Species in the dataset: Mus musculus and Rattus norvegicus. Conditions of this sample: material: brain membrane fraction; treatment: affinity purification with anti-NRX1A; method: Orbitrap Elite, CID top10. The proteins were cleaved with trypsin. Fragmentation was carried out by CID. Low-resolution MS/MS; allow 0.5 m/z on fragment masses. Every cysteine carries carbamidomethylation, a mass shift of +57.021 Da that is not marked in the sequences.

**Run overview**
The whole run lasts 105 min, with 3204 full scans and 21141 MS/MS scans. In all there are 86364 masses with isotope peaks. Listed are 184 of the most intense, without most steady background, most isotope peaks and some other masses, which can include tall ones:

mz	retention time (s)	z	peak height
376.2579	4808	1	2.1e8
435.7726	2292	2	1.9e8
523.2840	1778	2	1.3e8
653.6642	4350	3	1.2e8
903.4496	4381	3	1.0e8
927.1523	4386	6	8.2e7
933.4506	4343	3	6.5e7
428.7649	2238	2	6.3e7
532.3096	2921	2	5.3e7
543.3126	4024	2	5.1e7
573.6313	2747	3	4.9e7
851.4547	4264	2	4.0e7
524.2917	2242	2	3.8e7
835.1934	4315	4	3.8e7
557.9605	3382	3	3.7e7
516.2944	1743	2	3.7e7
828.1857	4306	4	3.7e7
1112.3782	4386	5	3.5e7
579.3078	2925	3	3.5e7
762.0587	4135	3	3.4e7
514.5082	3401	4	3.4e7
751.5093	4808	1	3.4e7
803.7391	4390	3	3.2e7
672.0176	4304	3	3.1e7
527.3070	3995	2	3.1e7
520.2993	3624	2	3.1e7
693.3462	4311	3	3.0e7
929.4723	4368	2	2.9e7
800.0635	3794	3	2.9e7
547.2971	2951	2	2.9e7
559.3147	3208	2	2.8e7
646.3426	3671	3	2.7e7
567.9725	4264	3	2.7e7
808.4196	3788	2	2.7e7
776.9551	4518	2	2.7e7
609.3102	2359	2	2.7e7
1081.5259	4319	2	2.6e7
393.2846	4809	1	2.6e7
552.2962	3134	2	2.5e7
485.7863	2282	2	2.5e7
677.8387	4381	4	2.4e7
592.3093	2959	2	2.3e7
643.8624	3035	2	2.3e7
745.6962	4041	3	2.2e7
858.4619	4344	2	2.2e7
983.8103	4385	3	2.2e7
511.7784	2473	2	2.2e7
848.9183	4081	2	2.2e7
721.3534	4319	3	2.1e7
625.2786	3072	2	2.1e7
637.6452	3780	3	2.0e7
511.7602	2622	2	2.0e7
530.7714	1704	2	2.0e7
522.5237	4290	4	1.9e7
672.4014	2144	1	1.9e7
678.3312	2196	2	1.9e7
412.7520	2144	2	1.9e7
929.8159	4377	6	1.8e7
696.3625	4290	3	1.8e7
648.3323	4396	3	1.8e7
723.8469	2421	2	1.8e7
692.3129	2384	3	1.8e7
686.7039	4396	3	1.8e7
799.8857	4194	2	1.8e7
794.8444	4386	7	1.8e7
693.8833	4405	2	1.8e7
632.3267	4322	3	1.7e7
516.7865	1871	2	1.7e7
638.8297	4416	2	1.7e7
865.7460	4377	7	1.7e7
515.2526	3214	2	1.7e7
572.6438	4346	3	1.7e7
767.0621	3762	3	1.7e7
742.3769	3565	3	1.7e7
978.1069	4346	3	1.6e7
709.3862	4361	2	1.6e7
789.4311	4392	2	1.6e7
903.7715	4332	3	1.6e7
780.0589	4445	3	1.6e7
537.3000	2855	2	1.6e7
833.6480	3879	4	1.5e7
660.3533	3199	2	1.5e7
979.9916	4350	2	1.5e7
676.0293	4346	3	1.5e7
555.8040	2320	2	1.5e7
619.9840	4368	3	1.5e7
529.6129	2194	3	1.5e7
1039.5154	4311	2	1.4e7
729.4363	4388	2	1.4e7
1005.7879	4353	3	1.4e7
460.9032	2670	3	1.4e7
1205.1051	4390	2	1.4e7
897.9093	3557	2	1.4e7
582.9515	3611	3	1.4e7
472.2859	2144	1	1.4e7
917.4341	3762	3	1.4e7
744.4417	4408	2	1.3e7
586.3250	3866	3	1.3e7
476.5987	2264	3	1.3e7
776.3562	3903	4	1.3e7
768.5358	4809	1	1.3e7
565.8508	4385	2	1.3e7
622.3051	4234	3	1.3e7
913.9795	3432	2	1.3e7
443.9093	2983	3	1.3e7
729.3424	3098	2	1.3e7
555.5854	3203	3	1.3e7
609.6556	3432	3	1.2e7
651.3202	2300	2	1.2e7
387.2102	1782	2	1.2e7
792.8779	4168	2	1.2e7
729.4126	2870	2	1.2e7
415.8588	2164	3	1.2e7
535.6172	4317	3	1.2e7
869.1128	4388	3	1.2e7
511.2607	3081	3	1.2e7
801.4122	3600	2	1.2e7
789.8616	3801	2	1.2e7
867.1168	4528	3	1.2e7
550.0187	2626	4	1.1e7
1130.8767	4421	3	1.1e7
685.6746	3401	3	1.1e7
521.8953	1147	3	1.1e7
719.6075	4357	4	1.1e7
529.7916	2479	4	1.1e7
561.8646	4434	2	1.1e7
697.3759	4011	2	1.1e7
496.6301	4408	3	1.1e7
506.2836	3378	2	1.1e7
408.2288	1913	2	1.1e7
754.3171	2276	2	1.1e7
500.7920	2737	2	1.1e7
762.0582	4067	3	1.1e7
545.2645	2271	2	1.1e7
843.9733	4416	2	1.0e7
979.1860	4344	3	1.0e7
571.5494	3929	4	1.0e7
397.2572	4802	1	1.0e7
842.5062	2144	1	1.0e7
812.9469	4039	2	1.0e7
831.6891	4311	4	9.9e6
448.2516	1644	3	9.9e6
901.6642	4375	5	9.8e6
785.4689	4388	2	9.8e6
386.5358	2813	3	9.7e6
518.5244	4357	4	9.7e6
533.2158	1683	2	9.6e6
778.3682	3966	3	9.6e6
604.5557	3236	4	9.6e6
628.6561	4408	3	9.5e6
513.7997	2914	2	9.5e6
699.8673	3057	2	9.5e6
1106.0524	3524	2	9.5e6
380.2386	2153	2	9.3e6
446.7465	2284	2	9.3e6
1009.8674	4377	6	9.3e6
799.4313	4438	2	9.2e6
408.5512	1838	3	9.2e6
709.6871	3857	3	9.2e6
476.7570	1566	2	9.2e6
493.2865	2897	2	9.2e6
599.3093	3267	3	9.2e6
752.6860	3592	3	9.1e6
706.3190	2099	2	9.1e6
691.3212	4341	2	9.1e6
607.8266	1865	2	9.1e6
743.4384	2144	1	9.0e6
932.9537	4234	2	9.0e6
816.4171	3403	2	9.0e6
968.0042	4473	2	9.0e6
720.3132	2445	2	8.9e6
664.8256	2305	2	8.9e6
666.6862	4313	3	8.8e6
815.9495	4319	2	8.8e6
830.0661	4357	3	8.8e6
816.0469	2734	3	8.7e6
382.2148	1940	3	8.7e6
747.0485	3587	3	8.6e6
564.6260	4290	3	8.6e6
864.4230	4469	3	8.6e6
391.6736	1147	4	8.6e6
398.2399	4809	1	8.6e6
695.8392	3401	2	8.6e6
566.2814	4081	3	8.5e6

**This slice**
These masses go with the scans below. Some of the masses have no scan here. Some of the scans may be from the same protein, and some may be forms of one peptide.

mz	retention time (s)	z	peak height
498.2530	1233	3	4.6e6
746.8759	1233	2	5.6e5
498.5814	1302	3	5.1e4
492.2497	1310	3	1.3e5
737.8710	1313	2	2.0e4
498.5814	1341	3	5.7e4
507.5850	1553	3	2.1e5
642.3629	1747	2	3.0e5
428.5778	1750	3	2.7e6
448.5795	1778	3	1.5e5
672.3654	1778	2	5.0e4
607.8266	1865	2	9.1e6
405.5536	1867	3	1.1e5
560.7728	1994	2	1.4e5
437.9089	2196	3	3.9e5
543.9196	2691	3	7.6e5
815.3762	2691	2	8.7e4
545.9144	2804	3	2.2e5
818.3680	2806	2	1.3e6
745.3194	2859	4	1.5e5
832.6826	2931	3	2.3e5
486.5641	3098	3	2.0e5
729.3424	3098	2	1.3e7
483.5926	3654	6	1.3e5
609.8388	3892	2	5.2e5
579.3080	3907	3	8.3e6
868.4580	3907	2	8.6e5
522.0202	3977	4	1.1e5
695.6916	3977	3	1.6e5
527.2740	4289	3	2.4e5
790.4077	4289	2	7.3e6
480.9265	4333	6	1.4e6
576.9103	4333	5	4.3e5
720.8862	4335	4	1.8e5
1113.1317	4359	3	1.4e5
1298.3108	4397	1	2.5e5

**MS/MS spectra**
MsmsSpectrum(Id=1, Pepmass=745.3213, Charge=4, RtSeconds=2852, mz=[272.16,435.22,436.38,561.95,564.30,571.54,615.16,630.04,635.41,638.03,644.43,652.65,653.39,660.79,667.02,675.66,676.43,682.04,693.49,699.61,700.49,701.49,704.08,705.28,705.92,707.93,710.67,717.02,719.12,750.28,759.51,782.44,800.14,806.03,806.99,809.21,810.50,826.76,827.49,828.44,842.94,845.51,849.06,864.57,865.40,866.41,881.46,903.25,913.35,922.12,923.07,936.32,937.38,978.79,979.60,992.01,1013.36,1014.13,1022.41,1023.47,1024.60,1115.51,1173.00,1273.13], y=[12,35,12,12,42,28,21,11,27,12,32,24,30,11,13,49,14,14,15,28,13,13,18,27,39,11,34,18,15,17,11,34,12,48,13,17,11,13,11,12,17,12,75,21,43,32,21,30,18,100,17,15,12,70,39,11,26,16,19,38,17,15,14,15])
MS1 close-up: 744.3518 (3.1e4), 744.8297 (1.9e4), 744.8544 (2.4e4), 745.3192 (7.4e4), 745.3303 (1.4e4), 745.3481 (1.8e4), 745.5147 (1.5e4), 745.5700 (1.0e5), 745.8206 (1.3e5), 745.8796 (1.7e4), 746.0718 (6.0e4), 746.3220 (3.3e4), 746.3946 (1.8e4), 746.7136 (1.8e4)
Best hit: DPGGRGEPDPERSS(ph)PPMLSADDAEYPR
Reliability: 0.70
Alternatives: DPGGRGEPDPERS(ph)SPPMLSADDAEYPR [0.10]; none of these [0.20]
Positional isomers that this scan does not fully resolve.
From: SRC kinase signaling inhibitor 1 (Srcin1, Q9QWI6), if the peptide is right
Labelled peaks for the leading candidate: {"y2": 272.16, "y3": 435.22, "y3 13C": 436.38, "y4": 564.30, "b16+++": 571.54, "y5": 635.41, "b13-H2O++": 667.02, "b13++": 675.66, "b14-H3PO4++": 710.67, "y6 or b14-H2O++": 750.28, "b14++": 759.51, "b23+++ or y14-H2O++": 806.03, "b24+++": 849.06, "y7": 865.40, "b9": 881.46, "b25+++": 903.25, "b17++": 922.12, "y8 or y16++": 936.32, "b18++": 978.79, "y9": 1023.47, "y9 13C": 1024.60}

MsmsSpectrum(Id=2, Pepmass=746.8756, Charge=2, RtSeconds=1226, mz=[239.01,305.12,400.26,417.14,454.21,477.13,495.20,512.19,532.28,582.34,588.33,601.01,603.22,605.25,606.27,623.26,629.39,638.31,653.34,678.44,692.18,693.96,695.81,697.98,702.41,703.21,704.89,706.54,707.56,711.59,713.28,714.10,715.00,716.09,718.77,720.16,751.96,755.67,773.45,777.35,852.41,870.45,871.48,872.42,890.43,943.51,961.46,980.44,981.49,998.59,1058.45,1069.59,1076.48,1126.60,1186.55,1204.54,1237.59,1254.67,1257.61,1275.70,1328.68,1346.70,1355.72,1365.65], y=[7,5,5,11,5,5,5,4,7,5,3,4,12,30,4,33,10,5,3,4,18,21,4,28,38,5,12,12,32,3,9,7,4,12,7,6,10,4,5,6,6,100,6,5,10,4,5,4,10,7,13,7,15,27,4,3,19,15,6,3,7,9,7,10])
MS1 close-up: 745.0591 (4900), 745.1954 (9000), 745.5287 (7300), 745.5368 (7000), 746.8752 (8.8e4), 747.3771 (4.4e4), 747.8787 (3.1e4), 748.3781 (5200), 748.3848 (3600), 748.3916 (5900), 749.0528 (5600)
Best hit: HTQGAQPGLADQAAK
Reliability: 0.99
From: SRC kinase signaling inhibitor 1 (Srcin1, Q9QWI6)
Labelled peaks: {"b2": 239.01, "y4-NH3": 400.26, "y4": 417.14, "b5-H2O": 477.13, "b5": 495.20, "y5": 532.28, "y6": 603.22, "b6-H2O": 605.25, "b6": 623.26, "b13-H2O++": 629.39, "y14++": 678.44, "b7-H2O": 702.41, "y8": 773.45, "b8": 777.35, "y9-H2O": 852.41, "y9": 870.45, "y9 13C": 871.48, "b9": 890.43, "b10-H2O": 943.51, "b10": 961.46, "y10-H2O": 980.44, "y10-NH3": 981.49, "y10": 998.59, "b11-H2O": 1058.45, "y11": 1069.59, "b11": 1076.48, "y12": 1126.60, "b12-H2O": 1186.55, "b12": 1204.54, "y13-NH3": 1237.59, "y13": 1254.67, "b13-H2O": 1257.61, "b13": 1275.70, "b14-H2O": 1328.68, "b14": 1346.70, "y14": 1355.72}

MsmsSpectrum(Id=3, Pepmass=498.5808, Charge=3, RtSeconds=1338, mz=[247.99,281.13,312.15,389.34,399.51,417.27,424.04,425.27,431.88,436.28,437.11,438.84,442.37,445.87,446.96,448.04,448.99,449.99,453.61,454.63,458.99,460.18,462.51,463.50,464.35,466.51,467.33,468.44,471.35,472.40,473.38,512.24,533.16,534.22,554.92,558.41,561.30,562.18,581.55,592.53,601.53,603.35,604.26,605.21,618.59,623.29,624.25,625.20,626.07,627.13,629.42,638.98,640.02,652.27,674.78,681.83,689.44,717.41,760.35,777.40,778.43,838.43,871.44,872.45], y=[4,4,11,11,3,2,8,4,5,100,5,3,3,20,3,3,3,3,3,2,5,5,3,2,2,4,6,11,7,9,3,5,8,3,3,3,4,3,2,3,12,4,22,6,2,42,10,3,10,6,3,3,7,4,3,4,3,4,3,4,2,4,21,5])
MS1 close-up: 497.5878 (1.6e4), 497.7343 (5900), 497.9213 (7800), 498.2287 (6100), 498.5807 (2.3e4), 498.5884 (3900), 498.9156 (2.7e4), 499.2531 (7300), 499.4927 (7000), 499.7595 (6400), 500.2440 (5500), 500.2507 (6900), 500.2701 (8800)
Best hit: HTQGAQPGLADQ(deam)AAK
Reliability: 0.80
Alternatives: none of these [0.20]
From: SRC kinase signaling inhibitor 1 (Srcin1, Q9QWI6), if the peptide is right
Labelled peaks: {"b6++": 312.15, "b8++": 389.34, "y9++": 436.28, "b9++": 445.87, "b10-H2O++": 472.40, "y5": 533.16, "y5 13C": 534.22, "y6": 604.26, "b6": 623.29, "b6 13C": 624.25, "y7": 717.41, "b8": 777.40, "b8 13C": 778.43, "y9": 871.44}

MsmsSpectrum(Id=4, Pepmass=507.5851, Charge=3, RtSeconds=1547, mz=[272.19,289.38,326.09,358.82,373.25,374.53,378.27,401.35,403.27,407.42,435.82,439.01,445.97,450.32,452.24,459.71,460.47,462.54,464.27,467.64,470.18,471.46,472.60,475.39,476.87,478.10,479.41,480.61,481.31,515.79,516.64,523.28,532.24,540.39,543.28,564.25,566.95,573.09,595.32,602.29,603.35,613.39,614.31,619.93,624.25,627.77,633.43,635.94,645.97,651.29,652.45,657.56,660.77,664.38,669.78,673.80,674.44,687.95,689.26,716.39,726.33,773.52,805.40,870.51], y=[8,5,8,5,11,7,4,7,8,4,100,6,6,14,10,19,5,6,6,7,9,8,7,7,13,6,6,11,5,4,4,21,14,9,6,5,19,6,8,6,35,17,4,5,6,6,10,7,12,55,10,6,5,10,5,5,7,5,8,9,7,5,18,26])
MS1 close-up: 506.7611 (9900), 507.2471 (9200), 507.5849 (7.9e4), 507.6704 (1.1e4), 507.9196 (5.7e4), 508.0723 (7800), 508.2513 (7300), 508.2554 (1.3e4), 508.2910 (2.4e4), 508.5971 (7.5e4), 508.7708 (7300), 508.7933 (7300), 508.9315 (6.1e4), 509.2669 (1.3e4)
Compared with scan 2, this peptide measures about 28.00 Da heavier. Shared peaks include scan 2's y5, y6, y8 and y9. Moved by the same mass: that scan's b5 to 523.28, b6 to 651.29, b8 to 805.40.
Best hit: (fo)-HTQGAQPGLADQAAK
Reliability: 0.75
Alternatives: HT(fo)QGAQPGLADQAAK [0.10]; none of these [0.15]
Positional isomers that this scan does not fully resolve.
From: SRC kinase signaling inhibitor 1 (Srcin1, Q9QWI6)
Labelled peaks for the leading candidate: {"y3-NH3": 272.19, "y7++": 358.82, "b8++": 403.27, "y9++": 435.82, "b4": 452.24, "b9++": 459.71, "b5": 523.28, "y5": 532.24, "y6": 603.35, "b6": 651.29, "b14++": 687.95, "y7": 716.39, "y8": 773.52, "b8": 805.40, "y9": 870.51}

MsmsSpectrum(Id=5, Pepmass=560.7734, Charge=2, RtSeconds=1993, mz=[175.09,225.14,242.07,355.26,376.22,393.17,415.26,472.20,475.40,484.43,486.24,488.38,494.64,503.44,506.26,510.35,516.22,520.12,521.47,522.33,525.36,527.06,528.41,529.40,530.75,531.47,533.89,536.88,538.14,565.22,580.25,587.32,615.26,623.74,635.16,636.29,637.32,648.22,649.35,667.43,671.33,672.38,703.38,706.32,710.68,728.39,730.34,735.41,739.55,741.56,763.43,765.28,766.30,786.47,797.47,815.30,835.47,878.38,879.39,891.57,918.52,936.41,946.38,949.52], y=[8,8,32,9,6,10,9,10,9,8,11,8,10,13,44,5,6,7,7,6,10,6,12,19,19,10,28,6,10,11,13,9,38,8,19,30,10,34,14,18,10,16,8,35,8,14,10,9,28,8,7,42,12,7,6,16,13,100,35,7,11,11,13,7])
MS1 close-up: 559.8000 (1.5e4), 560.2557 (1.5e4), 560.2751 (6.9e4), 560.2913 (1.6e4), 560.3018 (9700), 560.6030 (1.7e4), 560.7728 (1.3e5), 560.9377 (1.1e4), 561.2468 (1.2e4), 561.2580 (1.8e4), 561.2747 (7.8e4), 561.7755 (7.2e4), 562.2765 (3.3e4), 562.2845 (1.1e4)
Best hit: (fo)-RTEAELSMR
Reliability: 0.80
Alternatives: none of these [0.20]
From: a variant or close relative of SRC kinase signaling inhibitor 1 (Srcin1, Q9QWI6), if the peptide is right
Labelled peaks: {"y1": 175.09, "y3-NH3": 376.22, "y3": 393.17, "b3": 415.26, "b4": 486.24, "y4-H2O": 488.38, "y4": 506.26, "b5": 615.26, "y5": 635.16, "y6": 706.32, "b6": 728.39, "b7-H2O": 797.47, "b7": 815.30, "y7": 835.47, "y8": 936.41, "b8": 946.38}

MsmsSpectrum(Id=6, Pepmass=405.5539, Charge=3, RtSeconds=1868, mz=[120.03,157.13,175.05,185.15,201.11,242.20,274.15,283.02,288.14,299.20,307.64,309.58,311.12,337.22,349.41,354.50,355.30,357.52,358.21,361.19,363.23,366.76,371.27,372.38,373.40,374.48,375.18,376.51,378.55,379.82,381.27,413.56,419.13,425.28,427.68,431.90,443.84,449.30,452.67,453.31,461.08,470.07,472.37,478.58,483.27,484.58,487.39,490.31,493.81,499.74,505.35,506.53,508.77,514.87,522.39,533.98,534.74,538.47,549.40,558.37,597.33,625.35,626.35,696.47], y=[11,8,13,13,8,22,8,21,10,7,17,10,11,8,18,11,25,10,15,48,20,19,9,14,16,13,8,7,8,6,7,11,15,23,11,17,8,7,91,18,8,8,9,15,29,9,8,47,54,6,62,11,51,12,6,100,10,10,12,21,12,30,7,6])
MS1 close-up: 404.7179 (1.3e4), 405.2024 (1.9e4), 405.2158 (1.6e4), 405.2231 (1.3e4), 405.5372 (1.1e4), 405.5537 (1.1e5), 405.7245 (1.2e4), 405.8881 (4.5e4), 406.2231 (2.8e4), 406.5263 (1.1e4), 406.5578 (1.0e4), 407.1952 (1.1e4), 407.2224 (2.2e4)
Best hit: LQLQNQESVR
Reliability: 0.99
From: a variant or close relative of SRC kinase signaling inhibitor 1 (Srcin1, Q9QWI6)
Labelled peaks: {"y1-H2O": 157.13, "y1": 175.05, "b2": 242.20, "y2": 274.15, "b5++": 299.20, "b3-H2O": 337.22, "b3": 355.30, "y3": 361.19, "b6++": 363.23, "y6++": 366.76, "b7++": 427.68, "b4": 483.27, "y8++": 487.39, "y4": 490.31, "b5": 597.33}

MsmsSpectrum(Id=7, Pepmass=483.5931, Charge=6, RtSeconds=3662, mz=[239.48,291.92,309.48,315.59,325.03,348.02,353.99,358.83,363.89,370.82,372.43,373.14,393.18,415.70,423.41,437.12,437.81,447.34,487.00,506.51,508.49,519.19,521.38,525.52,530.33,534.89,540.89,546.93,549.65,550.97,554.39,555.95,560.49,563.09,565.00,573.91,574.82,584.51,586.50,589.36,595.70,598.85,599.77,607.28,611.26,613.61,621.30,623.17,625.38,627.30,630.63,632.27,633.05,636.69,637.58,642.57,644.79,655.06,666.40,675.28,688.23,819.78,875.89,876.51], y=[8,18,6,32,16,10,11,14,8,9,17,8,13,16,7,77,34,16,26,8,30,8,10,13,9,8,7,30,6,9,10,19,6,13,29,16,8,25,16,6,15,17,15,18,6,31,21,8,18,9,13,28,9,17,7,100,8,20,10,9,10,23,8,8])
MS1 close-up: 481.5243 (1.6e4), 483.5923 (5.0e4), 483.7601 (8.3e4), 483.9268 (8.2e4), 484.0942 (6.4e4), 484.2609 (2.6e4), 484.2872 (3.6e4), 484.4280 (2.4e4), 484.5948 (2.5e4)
Best hit: RVHITHEVSSLDTLHALIAHM(ox)FPQK
Reliability: 0.99
From: SRC kinase signaling inhibitor 1 (Srcin1, Q9QWI6)
Labelled peaks: {"b3": 393.18, "b7++": 437.12, "b4": 506.51, "y13+++": 508.49, "y4": 519.19, "b9++ or b14+++": 530.33, "y9++": 550.97, "b10++": 573.91, "y10++": 586.50, "b5-H2O": 589.36, "b5": 607.28, "y16+++": 613.61, "b11++": 630.63, "y17+++": 642.57, "y11++": 655.06, "y5": 666.40, "b12++": 688.23, "y14++": 819.78, "y15++": 875.89}

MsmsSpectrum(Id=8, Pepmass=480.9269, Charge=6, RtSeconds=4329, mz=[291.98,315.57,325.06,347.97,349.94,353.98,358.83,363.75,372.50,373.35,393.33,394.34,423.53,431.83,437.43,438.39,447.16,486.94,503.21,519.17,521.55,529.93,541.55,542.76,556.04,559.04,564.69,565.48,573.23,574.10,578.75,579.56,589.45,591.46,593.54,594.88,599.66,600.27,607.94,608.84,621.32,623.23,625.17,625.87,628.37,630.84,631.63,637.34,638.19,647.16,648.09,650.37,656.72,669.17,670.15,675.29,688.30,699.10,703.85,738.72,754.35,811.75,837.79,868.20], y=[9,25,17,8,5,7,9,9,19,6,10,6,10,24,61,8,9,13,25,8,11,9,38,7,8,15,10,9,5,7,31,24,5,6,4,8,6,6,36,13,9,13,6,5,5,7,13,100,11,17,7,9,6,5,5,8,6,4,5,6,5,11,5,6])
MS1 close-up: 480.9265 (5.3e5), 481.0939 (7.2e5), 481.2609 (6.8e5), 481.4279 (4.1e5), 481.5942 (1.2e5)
Against scan 7, the neutral mass is about 16.00 Da lighter. Shared peaks include scan 7's b3, b7++ and y4. Shifted by that mass, divided by the ion's charge: scan 7's y5 to 650.37, y13+++ to 503.21, y14++ to 811.75, y15++ to 868.20, y16+++ to 607.94.
Best hit: RVHITHEVSSLDTLHALIAHMFPQK
Reliability: 0.99
From: SRC kinase signaling inhibitor 1 (Srcin1, Q9QWI6)
Labelled peaks: {"b3": 393.33, "b7++": 437.43, "y13+++": 503.21, "y4": 519.17, "y14+++": 541.55, "b5-H2O": 589.45, "y16+++": 607.94, "y17+++ or b17+++": 637.34, "y5": 650.37, "b18+++": 675.29, "y14++": 811.75, "y15++": 868.20}

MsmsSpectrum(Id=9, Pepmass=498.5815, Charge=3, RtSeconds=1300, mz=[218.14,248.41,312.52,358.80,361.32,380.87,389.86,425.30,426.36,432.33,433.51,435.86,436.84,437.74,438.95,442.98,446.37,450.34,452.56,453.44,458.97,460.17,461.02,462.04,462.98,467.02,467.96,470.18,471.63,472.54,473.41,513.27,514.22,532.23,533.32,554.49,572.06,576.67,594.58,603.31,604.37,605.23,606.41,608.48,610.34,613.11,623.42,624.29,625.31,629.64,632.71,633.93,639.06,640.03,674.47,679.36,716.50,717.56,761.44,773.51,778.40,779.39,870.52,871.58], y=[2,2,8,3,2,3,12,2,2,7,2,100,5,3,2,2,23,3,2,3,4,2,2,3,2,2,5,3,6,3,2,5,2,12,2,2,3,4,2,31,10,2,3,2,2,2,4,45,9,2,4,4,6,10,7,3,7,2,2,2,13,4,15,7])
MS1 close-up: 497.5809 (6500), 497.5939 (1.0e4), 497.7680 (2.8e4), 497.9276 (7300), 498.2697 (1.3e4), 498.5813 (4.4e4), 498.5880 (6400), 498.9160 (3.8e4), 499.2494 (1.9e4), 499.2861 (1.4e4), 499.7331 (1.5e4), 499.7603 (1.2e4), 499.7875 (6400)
Compared with scan 2, the neutral mass is about 0.99 Da heavier. The peaks in common include that scan's y5, y6, y8 and y9.
Best hit: HTQ(deam)GAQPGLADQAAK
Reliability: 0.70
Alternatives: HTQGAQ(deam)PGLADQAAK [0.25]
Positional isomers that this scan does not fully resolve.
From: SRC kinase signaling inhibitor 1 (Srcin1, Q9QWI6)
Labelled peaks for the leading candidate: {"y2": 218.14, "y7++": 358.80, "b7++": 361.32, "b8++": 389.86, "b4": 425.30, "y9++": 435.86, "b9++": 446.37, "y5": 532.23, "y5 13C": 533.32, "y6": 603.31, "y6 13C": 604.37, "b6": 624.29, "b6 13C": 625.31, "b14++": 674.47, "y7": 716.50, "y7 13C": 717.56, "y8": 773.51, "b8": 778.40, "b8 13C": 779.39, "y9": 870.52, "y9 13C": 871.58}

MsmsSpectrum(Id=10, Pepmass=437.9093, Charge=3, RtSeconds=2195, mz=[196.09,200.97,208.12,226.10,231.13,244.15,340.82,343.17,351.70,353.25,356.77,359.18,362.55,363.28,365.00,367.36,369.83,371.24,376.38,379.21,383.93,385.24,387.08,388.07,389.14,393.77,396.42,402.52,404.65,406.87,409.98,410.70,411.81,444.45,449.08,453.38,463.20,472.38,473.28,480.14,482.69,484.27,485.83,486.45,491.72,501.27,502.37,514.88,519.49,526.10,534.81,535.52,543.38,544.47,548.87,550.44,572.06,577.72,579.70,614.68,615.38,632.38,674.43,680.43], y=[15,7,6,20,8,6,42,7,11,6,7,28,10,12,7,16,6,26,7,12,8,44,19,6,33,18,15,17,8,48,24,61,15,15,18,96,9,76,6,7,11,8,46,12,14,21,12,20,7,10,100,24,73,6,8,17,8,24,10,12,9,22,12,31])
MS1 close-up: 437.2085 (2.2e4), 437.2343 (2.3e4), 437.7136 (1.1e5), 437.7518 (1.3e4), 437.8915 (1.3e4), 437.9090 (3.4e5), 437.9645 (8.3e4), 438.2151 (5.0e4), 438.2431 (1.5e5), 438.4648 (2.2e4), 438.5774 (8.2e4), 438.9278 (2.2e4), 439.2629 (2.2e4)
Best hit: (fo)-SKYPQHALALR
Reliability: 0.55
Alternatives: S(fo)KYPQHALALR [0.20]; SK(fo)YPQHALALR [0.15]
Positional isomers that this scan does not fully resolve.
From: SRC kinase signaling inhibitor 1 (Srcin1, Q9QWI6)
Labelled peaks for the leading candidate: {"b2-H2O": 226.10, "b2": 244.15, "y6++": 340.82, "y3": 359.18, "a3": 379.21, "b6++": 385.24, "b3-H2O": 389.14, "y8++": 453.38, "y4": 472.38, "y4 13C": 473.28, "y9++": 534.81, "y5": 543.38, "y5 13C": 544.47, "b5": 632.38, "y6": 680.43}

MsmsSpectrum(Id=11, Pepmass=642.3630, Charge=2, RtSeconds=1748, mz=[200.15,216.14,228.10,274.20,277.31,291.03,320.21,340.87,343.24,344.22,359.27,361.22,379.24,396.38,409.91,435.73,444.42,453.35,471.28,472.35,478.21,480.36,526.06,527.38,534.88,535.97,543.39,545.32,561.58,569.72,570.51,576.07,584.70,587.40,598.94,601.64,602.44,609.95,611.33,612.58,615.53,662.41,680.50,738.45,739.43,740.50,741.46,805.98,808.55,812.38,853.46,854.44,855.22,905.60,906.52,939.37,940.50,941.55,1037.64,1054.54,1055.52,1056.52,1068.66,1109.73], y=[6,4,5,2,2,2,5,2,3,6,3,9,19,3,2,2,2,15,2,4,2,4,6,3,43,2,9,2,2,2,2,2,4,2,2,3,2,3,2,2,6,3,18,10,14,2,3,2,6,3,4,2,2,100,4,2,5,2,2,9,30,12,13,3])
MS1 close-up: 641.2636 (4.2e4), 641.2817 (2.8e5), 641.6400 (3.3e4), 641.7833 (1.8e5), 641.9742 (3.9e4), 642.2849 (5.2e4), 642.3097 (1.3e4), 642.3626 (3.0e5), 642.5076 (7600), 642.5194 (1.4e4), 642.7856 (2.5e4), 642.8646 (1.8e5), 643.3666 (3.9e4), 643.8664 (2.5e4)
Best hit: SKYPQHALALR
Reliability: 0.99
From: SRC kinase signaling inhibitor 1 (Srcin1, Q9QWI6)
Labelled peaks: {"b2": 216.14, "y6++": 340.87, "y3": 359.27, "b3-H2O": 361.22, "b3": 379.24, "y8++": 453.35, "y4": 472.35, "y9++": 534.88, "y5": 543.39, "b5-NH3": 587.40, "y10++": 598.94, "y6": 680.50, "b6": 741.46, "y7": 808.55, "b7": 812.38, "y8": 905.60, "y8 13C": 906.52, "y9": 1068.66, "b10": 1109.73}

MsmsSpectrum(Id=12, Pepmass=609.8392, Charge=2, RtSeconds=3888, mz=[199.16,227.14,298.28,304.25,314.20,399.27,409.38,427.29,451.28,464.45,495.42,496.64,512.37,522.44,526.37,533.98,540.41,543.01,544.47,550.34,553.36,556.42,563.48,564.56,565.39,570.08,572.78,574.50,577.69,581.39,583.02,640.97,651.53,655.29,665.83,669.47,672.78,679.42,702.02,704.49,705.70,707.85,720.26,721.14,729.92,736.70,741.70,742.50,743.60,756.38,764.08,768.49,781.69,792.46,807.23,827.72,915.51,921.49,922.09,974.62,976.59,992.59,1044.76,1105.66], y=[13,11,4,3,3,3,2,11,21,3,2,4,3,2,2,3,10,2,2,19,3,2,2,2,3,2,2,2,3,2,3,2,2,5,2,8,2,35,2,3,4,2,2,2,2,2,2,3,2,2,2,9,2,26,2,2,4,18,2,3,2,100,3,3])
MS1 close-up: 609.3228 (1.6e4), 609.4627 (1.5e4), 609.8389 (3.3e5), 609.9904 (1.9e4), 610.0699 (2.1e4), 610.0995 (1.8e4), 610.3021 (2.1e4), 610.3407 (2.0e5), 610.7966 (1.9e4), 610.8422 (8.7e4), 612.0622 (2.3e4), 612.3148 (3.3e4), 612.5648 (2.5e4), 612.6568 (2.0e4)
Best hit: IIAELEVFER
Reliability: 0.99
From: a variant or close relative of SRC kinase signaling inhibitor 1 (Srcin1, Q9QWI6)
Labelled peaks: {"a2": 199.16, "b2": 227.14, "b3": 298.28, "y2": 304.25, "a4": 399.27, "b4": 427.29, "y3": 451.28, "a5": 512.37, "b5-H2O": 522.44, "b5": 540.41, "y4": 550.34, "y9++": 553.36, "b6": 669.47, "y5": 679.42, "b7": 768.49, "y6": 792.46, "b8": 915.51, "y7": 921.49, "y8-H2O": 974.62, "y8": 992.59, "y9": 1105.66}

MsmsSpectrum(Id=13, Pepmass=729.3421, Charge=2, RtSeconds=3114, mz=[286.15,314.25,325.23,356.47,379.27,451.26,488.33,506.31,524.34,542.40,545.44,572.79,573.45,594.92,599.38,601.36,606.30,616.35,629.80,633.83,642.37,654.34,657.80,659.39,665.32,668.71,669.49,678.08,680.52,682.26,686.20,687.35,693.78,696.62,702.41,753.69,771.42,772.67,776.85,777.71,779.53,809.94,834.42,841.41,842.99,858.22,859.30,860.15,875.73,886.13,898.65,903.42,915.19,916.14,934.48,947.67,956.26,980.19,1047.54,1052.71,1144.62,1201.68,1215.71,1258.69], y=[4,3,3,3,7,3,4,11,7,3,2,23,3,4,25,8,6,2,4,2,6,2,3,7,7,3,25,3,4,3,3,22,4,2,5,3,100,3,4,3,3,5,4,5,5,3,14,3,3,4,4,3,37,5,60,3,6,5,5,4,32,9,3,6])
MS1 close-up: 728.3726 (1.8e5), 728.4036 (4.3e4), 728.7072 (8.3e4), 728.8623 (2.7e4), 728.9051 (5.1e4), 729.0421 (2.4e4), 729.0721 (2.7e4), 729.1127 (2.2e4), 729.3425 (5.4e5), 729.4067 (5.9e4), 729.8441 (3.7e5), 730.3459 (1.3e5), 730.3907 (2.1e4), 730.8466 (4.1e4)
Best hit: AGAGGPLYGDGYGFR
Reliability: 0.99
From: a variant or close relative of SRC kinase signaling inhibitor 1 (Srcin1, Q9QWI6)
Labelled peaks: {"a5": 286.15, "b5": 314.25, "y3": 379.27, "b7-H2O": 506.31, "y4": 542.40, "y10++": 572.79, "y5": 599.38, "y11++": 601.36, "a8": 659.39, "b8-H2O": 669.49, "b8": 687.35, "y7": 771.42, "b10-H2O": 841.41, "b10": 859.30, "b10 13C": 860.15, "y8": 934.48, "y9": 1047.54, "y10": 1144.62, "y11": 1201.68, "y12": 1258.69}

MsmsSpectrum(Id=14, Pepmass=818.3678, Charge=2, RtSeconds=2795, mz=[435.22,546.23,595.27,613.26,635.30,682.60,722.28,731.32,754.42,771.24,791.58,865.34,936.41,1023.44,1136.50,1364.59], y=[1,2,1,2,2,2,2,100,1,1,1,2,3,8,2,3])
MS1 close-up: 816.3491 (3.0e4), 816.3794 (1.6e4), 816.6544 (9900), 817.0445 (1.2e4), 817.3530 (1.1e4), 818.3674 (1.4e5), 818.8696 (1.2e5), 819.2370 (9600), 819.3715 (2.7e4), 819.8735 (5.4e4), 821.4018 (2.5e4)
Best hit: SSPPMLSADDAEYPR
Reliability: 0.99
From: SRC kinase signaling inhibitor 1 (Srcin1, Q9QWI6)
Labelled peaks: {"y3": 435.22, "y4-H2O": 546.23, "b6-H2O": 595.27, "b6": 613.26, "y5": 635.30, "y13-H2O++": 722.28, "y13++": 731.32, "y7": 865.34, "y8": 936.41, "y9": 1023.44}

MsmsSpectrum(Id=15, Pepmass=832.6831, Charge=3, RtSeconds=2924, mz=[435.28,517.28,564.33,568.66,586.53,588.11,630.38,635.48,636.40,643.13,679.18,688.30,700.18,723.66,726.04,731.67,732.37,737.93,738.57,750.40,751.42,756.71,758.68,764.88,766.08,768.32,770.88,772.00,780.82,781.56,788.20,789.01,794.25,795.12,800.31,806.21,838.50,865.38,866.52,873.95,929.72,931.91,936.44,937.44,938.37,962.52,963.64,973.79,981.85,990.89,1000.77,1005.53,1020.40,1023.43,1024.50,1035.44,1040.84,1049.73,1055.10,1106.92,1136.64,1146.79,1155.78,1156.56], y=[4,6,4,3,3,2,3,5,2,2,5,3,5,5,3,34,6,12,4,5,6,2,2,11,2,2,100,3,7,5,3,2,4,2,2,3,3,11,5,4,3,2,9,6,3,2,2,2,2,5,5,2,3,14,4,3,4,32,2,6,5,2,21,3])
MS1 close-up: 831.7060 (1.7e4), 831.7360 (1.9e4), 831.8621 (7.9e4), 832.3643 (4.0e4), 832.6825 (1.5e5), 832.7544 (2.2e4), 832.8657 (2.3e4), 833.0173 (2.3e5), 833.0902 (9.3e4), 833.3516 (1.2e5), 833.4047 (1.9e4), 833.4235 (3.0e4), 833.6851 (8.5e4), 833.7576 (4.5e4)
Against scan 14, this peptide measures about 860.31 Da heavier. Recurring here: scan 14's y3, y5, y7, y8, y9 and y13++.
Best hit: GEPDPERSS(ph)PPMLSADDAEYPR
Reliability: 0.80
Alternatives: GEPDPERS(ph)SPPMLSADDAEYPR [0.15]
Positional isomers that this scan does not fully resolve.
From: SRC kinase signaling inhibitor 1 (Srcin1, Q9QWI6)
Labelled peaks for the leading candidate: {"y3": 435.28, "y4": 564.33, "y5": 635.48, "y5 13C": 636.40, "b13-H3PO4++": 688.30, "y13++": 731.67, "y6": 750.40, "y20-H2O+++": 764.88, "y20+++": 770.88, "y7": 865.38, "y7 13C": 866.52, "b16++": 873.95, "y8": 936.44, "y9-H2O": 1005.53, "y9": 1023.43, "y9 13C": 1024.50, "b9": 1035.44, "y18++": 1049.73, "y10": 1136.64, "y20++": 1155.78}

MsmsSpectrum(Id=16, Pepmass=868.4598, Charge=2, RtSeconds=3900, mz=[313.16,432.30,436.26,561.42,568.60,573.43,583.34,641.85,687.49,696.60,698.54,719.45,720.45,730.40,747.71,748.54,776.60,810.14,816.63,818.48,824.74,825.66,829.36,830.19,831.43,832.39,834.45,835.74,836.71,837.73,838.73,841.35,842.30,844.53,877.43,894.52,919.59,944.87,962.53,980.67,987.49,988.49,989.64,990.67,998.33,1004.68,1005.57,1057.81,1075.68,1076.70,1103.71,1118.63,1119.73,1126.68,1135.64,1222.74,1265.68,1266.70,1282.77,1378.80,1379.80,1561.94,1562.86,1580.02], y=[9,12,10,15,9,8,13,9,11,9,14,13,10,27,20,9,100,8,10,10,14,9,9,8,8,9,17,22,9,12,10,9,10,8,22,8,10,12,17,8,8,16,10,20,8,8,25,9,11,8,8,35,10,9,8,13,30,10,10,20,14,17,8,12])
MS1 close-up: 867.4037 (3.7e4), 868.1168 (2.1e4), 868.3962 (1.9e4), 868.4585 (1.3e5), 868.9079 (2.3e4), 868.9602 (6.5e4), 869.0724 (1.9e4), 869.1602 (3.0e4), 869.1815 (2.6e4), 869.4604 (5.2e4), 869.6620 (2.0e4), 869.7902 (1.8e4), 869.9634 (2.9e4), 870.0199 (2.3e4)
Best hit: SPGVLFLQFGEETRR
Reliability: 0.99
From: SRC kinase signaling inhibitor 1 (Srcin1, Q9QWI6)
Labelled peaks: {"a4 or y2-H2O": 313.16, "y3": 432.30, "b5-H2O": 436.26, "y4": 561.42, "y9++": 568.60, "a6": 573.43, "b6-H2O": 583.34, "y10++": 641.85, "b7-H2O": 696.60, "y11++": 698.54, "y6-NH3": 730.40, "y13++": 776.60, "y7-NH3": 877.43, "y7": 894.52, "y8-H2O": 1004.68, "y8-NH3": 1005.57, "y9-NH3": 1118.63, "y9-NH3 13C": 1119.73, "y9": 1135.64, "y10-NH3": 1265.68, "y10-NH3 13C": 1266.70, "y10": 1282.77, "y11-NH3": 1378.80, "y11-NH3 13C": 1379.80, "b14": 1561.94, "b14 13C": 1562.86}

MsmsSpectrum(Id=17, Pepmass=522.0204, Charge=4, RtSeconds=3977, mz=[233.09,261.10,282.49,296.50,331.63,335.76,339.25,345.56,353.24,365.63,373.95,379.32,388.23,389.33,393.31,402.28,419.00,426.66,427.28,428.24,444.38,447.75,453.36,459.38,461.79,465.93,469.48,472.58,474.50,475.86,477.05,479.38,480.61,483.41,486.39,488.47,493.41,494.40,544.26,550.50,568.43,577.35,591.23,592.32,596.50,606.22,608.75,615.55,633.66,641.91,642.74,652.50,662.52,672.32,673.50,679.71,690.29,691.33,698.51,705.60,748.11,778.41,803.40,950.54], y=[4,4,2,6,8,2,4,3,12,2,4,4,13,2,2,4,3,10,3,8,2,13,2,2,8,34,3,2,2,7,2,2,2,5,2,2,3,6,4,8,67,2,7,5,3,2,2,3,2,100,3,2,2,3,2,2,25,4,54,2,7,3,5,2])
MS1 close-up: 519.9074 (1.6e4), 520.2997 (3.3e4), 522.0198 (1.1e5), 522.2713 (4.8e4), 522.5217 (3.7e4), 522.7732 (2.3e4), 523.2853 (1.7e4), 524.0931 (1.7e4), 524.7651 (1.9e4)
Best hit: LRS(ph)PGVLFLQFGEETRR
Reliability: 0.95
From: SRC kinase signaling inhibitor 1 (Srcin1, Q9QWI6)
Labelled peaks: {"b3-H3PO4": 339.25, "b7-H3PO4++": 353.24, "b8-H3PO4++": 426.66, "y7++": 447.75, "y11+++": 465.93, "b8++": 475.86, "b9-H3PO4++": 483.41, "y14+++": 550.50, "y9++": 568.43, "b5": 591.23, "y10++": 641.91, "y5 or b6": 690.29, "y11++ or b12++": 698.51, "b14-H3PO4++": 778.41, "b7": 803.40, "b8": 950.54}

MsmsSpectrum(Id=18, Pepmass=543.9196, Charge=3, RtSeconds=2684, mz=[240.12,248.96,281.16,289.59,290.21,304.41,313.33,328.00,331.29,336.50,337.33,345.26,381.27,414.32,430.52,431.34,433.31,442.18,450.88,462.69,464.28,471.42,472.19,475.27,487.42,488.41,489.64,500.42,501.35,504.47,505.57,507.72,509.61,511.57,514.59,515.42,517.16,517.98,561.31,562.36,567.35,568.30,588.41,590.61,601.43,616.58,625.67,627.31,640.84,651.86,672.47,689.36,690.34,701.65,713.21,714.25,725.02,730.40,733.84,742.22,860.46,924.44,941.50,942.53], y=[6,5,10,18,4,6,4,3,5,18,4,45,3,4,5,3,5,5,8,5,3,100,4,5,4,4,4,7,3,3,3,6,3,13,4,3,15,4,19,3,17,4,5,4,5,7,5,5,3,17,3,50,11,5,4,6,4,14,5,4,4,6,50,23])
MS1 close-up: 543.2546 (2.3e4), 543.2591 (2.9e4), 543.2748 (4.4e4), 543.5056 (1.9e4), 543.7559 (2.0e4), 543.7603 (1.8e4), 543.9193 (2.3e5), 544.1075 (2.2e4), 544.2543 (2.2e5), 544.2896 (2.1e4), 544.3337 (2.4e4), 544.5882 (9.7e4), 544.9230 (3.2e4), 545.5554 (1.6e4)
Best hit: M(ox)REQQPNYWSFK
Reliability: 0.99
From: a variant or close relative of SRC kinase signaling inhibitor 1 (Srcin1, Q9QWI6)
Labelled peaks: {"b4++": 281.16, "b5++": 345.26, "y3": 381.27, "b3": 433.31, "b7++": 450.88, "y7++": 471.42, "b4": 561.31, "b4 13C": 562.36, "y4": 567.35, "y4 13C": 568.30, "b5": 689.36, "b5 13C": 690.34, "y5": 730.40, "y7": 941.50, "y7 13C": 942.53}

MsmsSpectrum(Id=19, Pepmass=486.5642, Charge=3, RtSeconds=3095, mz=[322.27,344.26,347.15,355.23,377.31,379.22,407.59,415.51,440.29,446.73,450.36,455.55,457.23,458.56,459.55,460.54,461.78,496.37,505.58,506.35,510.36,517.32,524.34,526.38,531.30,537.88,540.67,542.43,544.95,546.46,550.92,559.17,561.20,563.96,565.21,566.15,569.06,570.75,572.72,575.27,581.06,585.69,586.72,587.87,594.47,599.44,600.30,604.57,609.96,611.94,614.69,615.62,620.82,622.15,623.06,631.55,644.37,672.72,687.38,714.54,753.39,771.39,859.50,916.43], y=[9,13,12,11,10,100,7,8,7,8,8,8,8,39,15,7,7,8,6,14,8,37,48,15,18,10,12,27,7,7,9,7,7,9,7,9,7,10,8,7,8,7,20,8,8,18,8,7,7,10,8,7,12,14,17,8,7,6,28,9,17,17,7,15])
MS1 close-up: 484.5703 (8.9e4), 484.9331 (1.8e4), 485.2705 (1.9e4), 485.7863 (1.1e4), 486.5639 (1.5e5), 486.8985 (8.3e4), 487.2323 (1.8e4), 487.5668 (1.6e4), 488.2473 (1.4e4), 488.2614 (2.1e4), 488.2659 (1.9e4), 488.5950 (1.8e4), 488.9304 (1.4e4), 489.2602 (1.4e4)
Same neutral mass as scan 13, in a different charge state and at about the same time. Recurring here: scan 13's b8, b10, y3, y4, y5, y7 and y10++.
Best hit: AGAGGPLYGDGYGFR
Reliability: 0.99
From: a variant or close relative of SRC kinase signaling inhibitor 1 (Srcin1, Q9QWI6)
Labelled peaks: {"y2": 322.27, "b8++": 344.26, "y3": 379.22, "b11++": 458.56, "b7-H2O": 506.35, "b7 or y9++": 524.34, "b12-H2O++": 531.30, "y4": 542.43, "y10++": 572.72, "y5": 599.44, "y5 13C": 600.30, "b8": 687.38, "y7-H2O": 753.39, "y7": 771.39, "b10": 859.50, "b11": 916.43}

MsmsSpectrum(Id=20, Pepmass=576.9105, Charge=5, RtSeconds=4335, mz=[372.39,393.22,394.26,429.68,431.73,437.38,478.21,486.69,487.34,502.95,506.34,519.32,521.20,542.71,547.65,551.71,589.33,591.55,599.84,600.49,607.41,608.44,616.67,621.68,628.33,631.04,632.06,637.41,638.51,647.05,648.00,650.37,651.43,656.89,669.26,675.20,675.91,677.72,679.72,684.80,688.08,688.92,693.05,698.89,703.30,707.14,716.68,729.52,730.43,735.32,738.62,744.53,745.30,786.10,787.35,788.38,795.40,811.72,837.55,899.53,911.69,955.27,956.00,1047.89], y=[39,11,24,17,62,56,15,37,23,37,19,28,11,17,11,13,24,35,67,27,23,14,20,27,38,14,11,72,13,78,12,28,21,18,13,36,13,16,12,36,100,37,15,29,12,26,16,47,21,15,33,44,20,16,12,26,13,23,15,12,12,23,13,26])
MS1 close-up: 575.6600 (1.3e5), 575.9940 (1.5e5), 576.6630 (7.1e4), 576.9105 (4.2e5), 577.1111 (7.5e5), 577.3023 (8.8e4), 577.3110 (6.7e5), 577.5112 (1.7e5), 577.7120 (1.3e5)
Same neutral mass as scan 8, in a different charge state and at about the same time. The peaks in common include scan 8's b3, b7++, b18+++, y4, y5 and y14++.
Best hit: RVHITHEVSSLDTLHALIAHMFPQK
Reliability: 0.99
From: SRC kinase signaling inhibitor 1 (Srcin1, Q9QWI6)
Labelled peaks: {"y3": 372.39, "b3": 393.22, "b7++": 437.38, "b4": 506.34, "y4": 519.32, "b5-H2O": 589.33, "b16+++": 599.84, "b5": 607.41, "y17+++ or b17+++": 637.41, "y11++": 647.05, "y5": 650.37, "b18+++": 675.20, "b12++": 688.08, "b13++": 738.62, "b6": 744.53, "y14++": 811.72, "y16++": 911.69, "y17++": 955.27, "b19++": 1047.89}

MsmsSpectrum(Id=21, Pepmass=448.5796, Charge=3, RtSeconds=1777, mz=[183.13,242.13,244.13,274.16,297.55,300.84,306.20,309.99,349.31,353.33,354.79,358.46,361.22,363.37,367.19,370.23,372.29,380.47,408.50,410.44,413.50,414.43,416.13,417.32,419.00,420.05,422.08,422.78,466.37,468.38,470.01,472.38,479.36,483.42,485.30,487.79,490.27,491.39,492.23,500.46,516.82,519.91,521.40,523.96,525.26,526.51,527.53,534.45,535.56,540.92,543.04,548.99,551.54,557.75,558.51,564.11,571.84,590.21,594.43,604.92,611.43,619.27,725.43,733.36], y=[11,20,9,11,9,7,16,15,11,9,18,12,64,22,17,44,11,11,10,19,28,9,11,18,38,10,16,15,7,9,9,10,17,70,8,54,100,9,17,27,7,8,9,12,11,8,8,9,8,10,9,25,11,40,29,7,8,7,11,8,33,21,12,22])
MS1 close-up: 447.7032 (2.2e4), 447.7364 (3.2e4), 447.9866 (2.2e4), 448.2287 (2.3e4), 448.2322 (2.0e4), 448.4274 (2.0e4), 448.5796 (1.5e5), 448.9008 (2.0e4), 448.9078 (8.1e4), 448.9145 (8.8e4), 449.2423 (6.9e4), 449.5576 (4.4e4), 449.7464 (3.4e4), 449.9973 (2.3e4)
Against scan 6, this peptide measures about 129.08 Da heavier. Recurring here: that scan's y2, y3, y4, y6++ and y8++. Moved by the same mass, divided by the ion's charge: that scan's b5++ to 363.37 (b6++ here), b7++ to 492.23 (b8++ here).
Best hit: KLQLQNQ(deam)ESVR
Reliability: 0.98
From: a variant or close relative of SRC kinase signaling inhibitor 1 (Srcin1, Q9QWI6)
Labelled peaks: {"b2 or b4++": 242.13, "y2": 274.16, "b5++": 306.20, "y3": 361.22, "b6++": 363.37, "y6++": 367.19, "b3": 370.23, "b4-NH3": 466.37, "b4": 483.42, "y8++": 487.79, "y4": 490.27, "y4 13C": 491.39, "b8++": 492.23, "b5": 611.43, "y5": 619.27, "b6": 725.43, "y6": 733.36}

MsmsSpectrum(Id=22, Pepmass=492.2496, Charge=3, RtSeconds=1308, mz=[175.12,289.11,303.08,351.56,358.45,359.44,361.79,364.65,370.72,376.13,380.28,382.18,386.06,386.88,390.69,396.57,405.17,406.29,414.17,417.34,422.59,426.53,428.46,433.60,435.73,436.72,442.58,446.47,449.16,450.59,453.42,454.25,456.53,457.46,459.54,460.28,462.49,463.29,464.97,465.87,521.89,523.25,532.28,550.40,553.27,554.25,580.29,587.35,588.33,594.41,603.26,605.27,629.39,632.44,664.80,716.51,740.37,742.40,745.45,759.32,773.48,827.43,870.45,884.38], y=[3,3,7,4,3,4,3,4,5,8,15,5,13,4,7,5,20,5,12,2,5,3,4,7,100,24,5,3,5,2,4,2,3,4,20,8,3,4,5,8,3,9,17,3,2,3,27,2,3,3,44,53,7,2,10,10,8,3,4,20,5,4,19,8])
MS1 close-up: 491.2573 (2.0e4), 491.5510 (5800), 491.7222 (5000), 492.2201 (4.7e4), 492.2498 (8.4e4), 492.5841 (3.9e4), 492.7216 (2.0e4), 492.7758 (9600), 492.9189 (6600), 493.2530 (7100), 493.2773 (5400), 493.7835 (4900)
Against scan 2, the neutral mass is about 18.01 Da lighter. Recurring here: that scan's y4, y5, y6, y8 and y9. Shifted by that mass: scan 2's b6 to 605.27, b8 to 759.32.
Best hit: HT(-h2o)QGAQPGLADQAAK
Reliability: 0.85
Alternatives: none of these [0.15]
From: SRC kinase signaling inhibitor 1 (Srcin1, Q9QWI6)
Labelled peaks: {"y3": 289.11, "b8++": 380.28, "y4": 417.34, "y9++": 435.73, "y5": 532.28, "y6": 603.26, "b6": 605.27, "b13++": 629.39, "b14++": 664.80, "y7": 716.51, "b8": 759.32, "y8": 773.48, "y9": 870.45}

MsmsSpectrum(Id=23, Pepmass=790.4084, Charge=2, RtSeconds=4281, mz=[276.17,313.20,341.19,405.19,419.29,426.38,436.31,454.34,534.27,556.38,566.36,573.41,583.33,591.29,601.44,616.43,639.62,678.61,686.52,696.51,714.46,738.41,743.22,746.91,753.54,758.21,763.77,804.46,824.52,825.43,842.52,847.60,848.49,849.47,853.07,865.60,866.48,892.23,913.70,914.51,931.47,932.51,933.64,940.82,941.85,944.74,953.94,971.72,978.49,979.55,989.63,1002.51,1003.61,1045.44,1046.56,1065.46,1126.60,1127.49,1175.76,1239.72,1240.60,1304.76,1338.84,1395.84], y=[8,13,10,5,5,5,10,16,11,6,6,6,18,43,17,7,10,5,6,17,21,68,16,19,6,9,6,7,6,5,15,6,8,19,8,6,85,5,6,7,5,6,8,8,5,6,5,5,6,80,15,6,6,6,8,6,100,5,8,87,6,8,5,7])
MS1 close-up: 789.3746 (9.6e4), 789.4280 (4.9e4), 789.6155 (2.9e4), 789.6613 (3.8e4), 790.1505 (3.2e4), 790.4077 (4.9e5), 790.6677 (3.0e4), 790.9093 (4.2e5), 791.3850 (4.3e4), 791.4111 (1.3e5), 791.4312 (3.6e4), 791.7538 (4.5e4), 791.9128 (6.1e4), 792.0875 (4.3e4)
Relative to scan 16, the neutral mass is about 156.10 Da lighter. Moved by the same mass: that scan's y3 to 276.17 (y2 here), y4 to 405.19 (y3 here), y7 to 738.41 (y6 here), y9 to 979.55 (y8 here), y10 to 1126.60 (y9 here).
Best hit: SPGVLFLQFGEETR
Reliability: 0.99
From: SRC kinase signaling inhibitor 1 (Srcin1, Q9QWI6)
Labelled peaks: {"y2": 276.17, "a4": 313.20, "b4": 341.19, "y3": 405.19, "a5": 426.38, "b5-H2O": 436.31, "b5": 454.34, "y4": 534.27, "b6-H2O": 583.33, "y5": 591.29, "b6": 601.44, "a7": 686.52, "b7-H2O": 696.51, "b7": 714.46, "y6": 738.41, "y13++": 746.91, "b8-H2O": 824.52, "b8": 842.52, "y7-H2O": 848.49, "y7-NH3": 849.47, "y7": 866.48, "b9-H2O": 971.72, "y8": 979.55, "b9": 989.63, "b10": 1046.56, "y9": 1126.60, "y9 13C": 1127.49, "b11": 1175.76, "y10": 1239.72, "y10 13C": 1240.60, "b12": 1304.76, "y11": 1338.84, "y12": 1395.84}

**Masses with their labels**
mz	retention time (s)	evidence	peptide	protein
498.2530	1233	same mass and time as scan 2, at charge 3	HTQGAQPGLADQAAK	Srcin1
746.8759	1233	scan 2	HTQGAQPGLADQAAK	Srcin1
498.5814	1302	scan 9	HTQ(deam)GAQPGLADQAAK (site uncertain)	Srcin1
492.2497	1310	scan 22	HT(-h2o)QGAQPGLADQAAK	Srcin1
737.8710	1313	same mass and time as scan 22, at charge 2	HT(-h2o)QGAQPGLADQAAK	Srcin1
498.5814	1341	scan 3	HTQGAQPGLADQ(deam)AAK (uncertain)	Srcin1, if the peptide is right
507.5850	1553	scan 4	(fo)-HTQGAQPGLADQAAK (site uncertain)	Srcin1
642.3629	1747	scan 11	SKYPQHALALR	Srcin1
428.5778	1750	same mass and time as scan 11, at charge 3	SKYPQHALALR	Srcin1
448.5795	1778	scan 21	KLQLQNQ(deam)ESVR	a variant or close relative of Srcin1
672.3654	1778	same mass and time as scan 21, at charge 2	KLQLQNQ(deam)ESVR	a variant or close relative of Srcin1
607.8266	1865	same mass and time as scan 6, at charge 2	LQLQNQESVR	a variant or close relative of Srcin1
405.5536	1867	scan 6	LQLQNQESVR	a variant or close relative of Srcin1
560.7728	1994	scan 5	(fo)-RTEAELSMR (uncertain)	a variant or close relative of Srcin1, if the peptide is right
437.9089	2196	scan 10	(fo)-SKYPQHALALR (site uncertain)	Srcin1
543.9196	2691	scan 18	M(ox)REQQPNYWSFK	a variant or close relative of Srcin1
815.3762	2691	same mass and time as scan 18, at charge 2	M(ox)REQQPNYWSFK	a variant or close relative of Srcin1
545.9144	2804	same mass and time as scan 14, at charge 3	SSPPMLSADDAEYPR	Srcin1
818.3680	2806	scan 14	SSPPMLSADDAEYPR	Srcin1
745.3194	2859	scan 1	DPGGRGEPDPERSS(ph)PPMLSADDAEYPR (uncertain)	Srcin1, if the peptide is right
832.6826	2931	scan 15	GEPDPERSS(ph)PPMLSADDAEYPR (site uncertain)	Srcin1
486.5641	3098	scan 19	AGAGGPLYGDGYGFR	a variant or close relative of Srcin1
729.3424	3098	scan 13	AGAGGPLYGDGYGFR	a variant or close relative of Srcin1
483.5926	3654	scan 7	RVHITHEVSSLDTLHALIAHM(ox)FPQK	Srcin1
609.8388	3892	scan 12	IIAELEVFER	a variant or close relative of Srcin1
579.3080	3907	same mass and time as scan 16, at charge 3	SPGVLFLQFGEETRR	Srcin1
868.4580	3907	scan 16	SPGVLFLQFGEETRR	Srcin1
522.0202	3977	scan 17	LRS(ph)PGVLFLQFGEETRR	Srcin1
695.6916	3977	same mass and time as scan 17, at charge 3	LRS(ph)PGVLFLQFGEETRR	Srcin1
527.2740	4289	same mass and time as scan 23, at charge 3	SPGVLFLQFGEETR	Srcin1
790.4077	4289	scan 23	SPGVLFLQFGEETR	Srcin1
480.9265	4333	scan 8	RVHITHEVSSLDTLHALIAHMFPQK	Srcin1
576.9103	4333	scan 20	RVHITHEVSSLDTLHALIAHMFPQK	Srcin1
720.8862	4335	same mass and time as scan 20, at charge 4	RVHITHEVSSLDTLHALIAHMFPQK	Srcin1
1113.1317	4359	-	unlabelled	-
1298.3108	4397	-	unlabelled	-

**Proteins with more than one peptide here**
- Scans 2, 4, 6, 7, 8, 9, 10, 11, 12, 13, 14, 15, 16, 17, 18, 19, 20, 21, 22 and 23: 13 peptides of SRC kinase signaling inhibitor 1 (Srcin1, Q9QWI6) or of its close relatives. Scans 1, 3 and 5 may belong here too.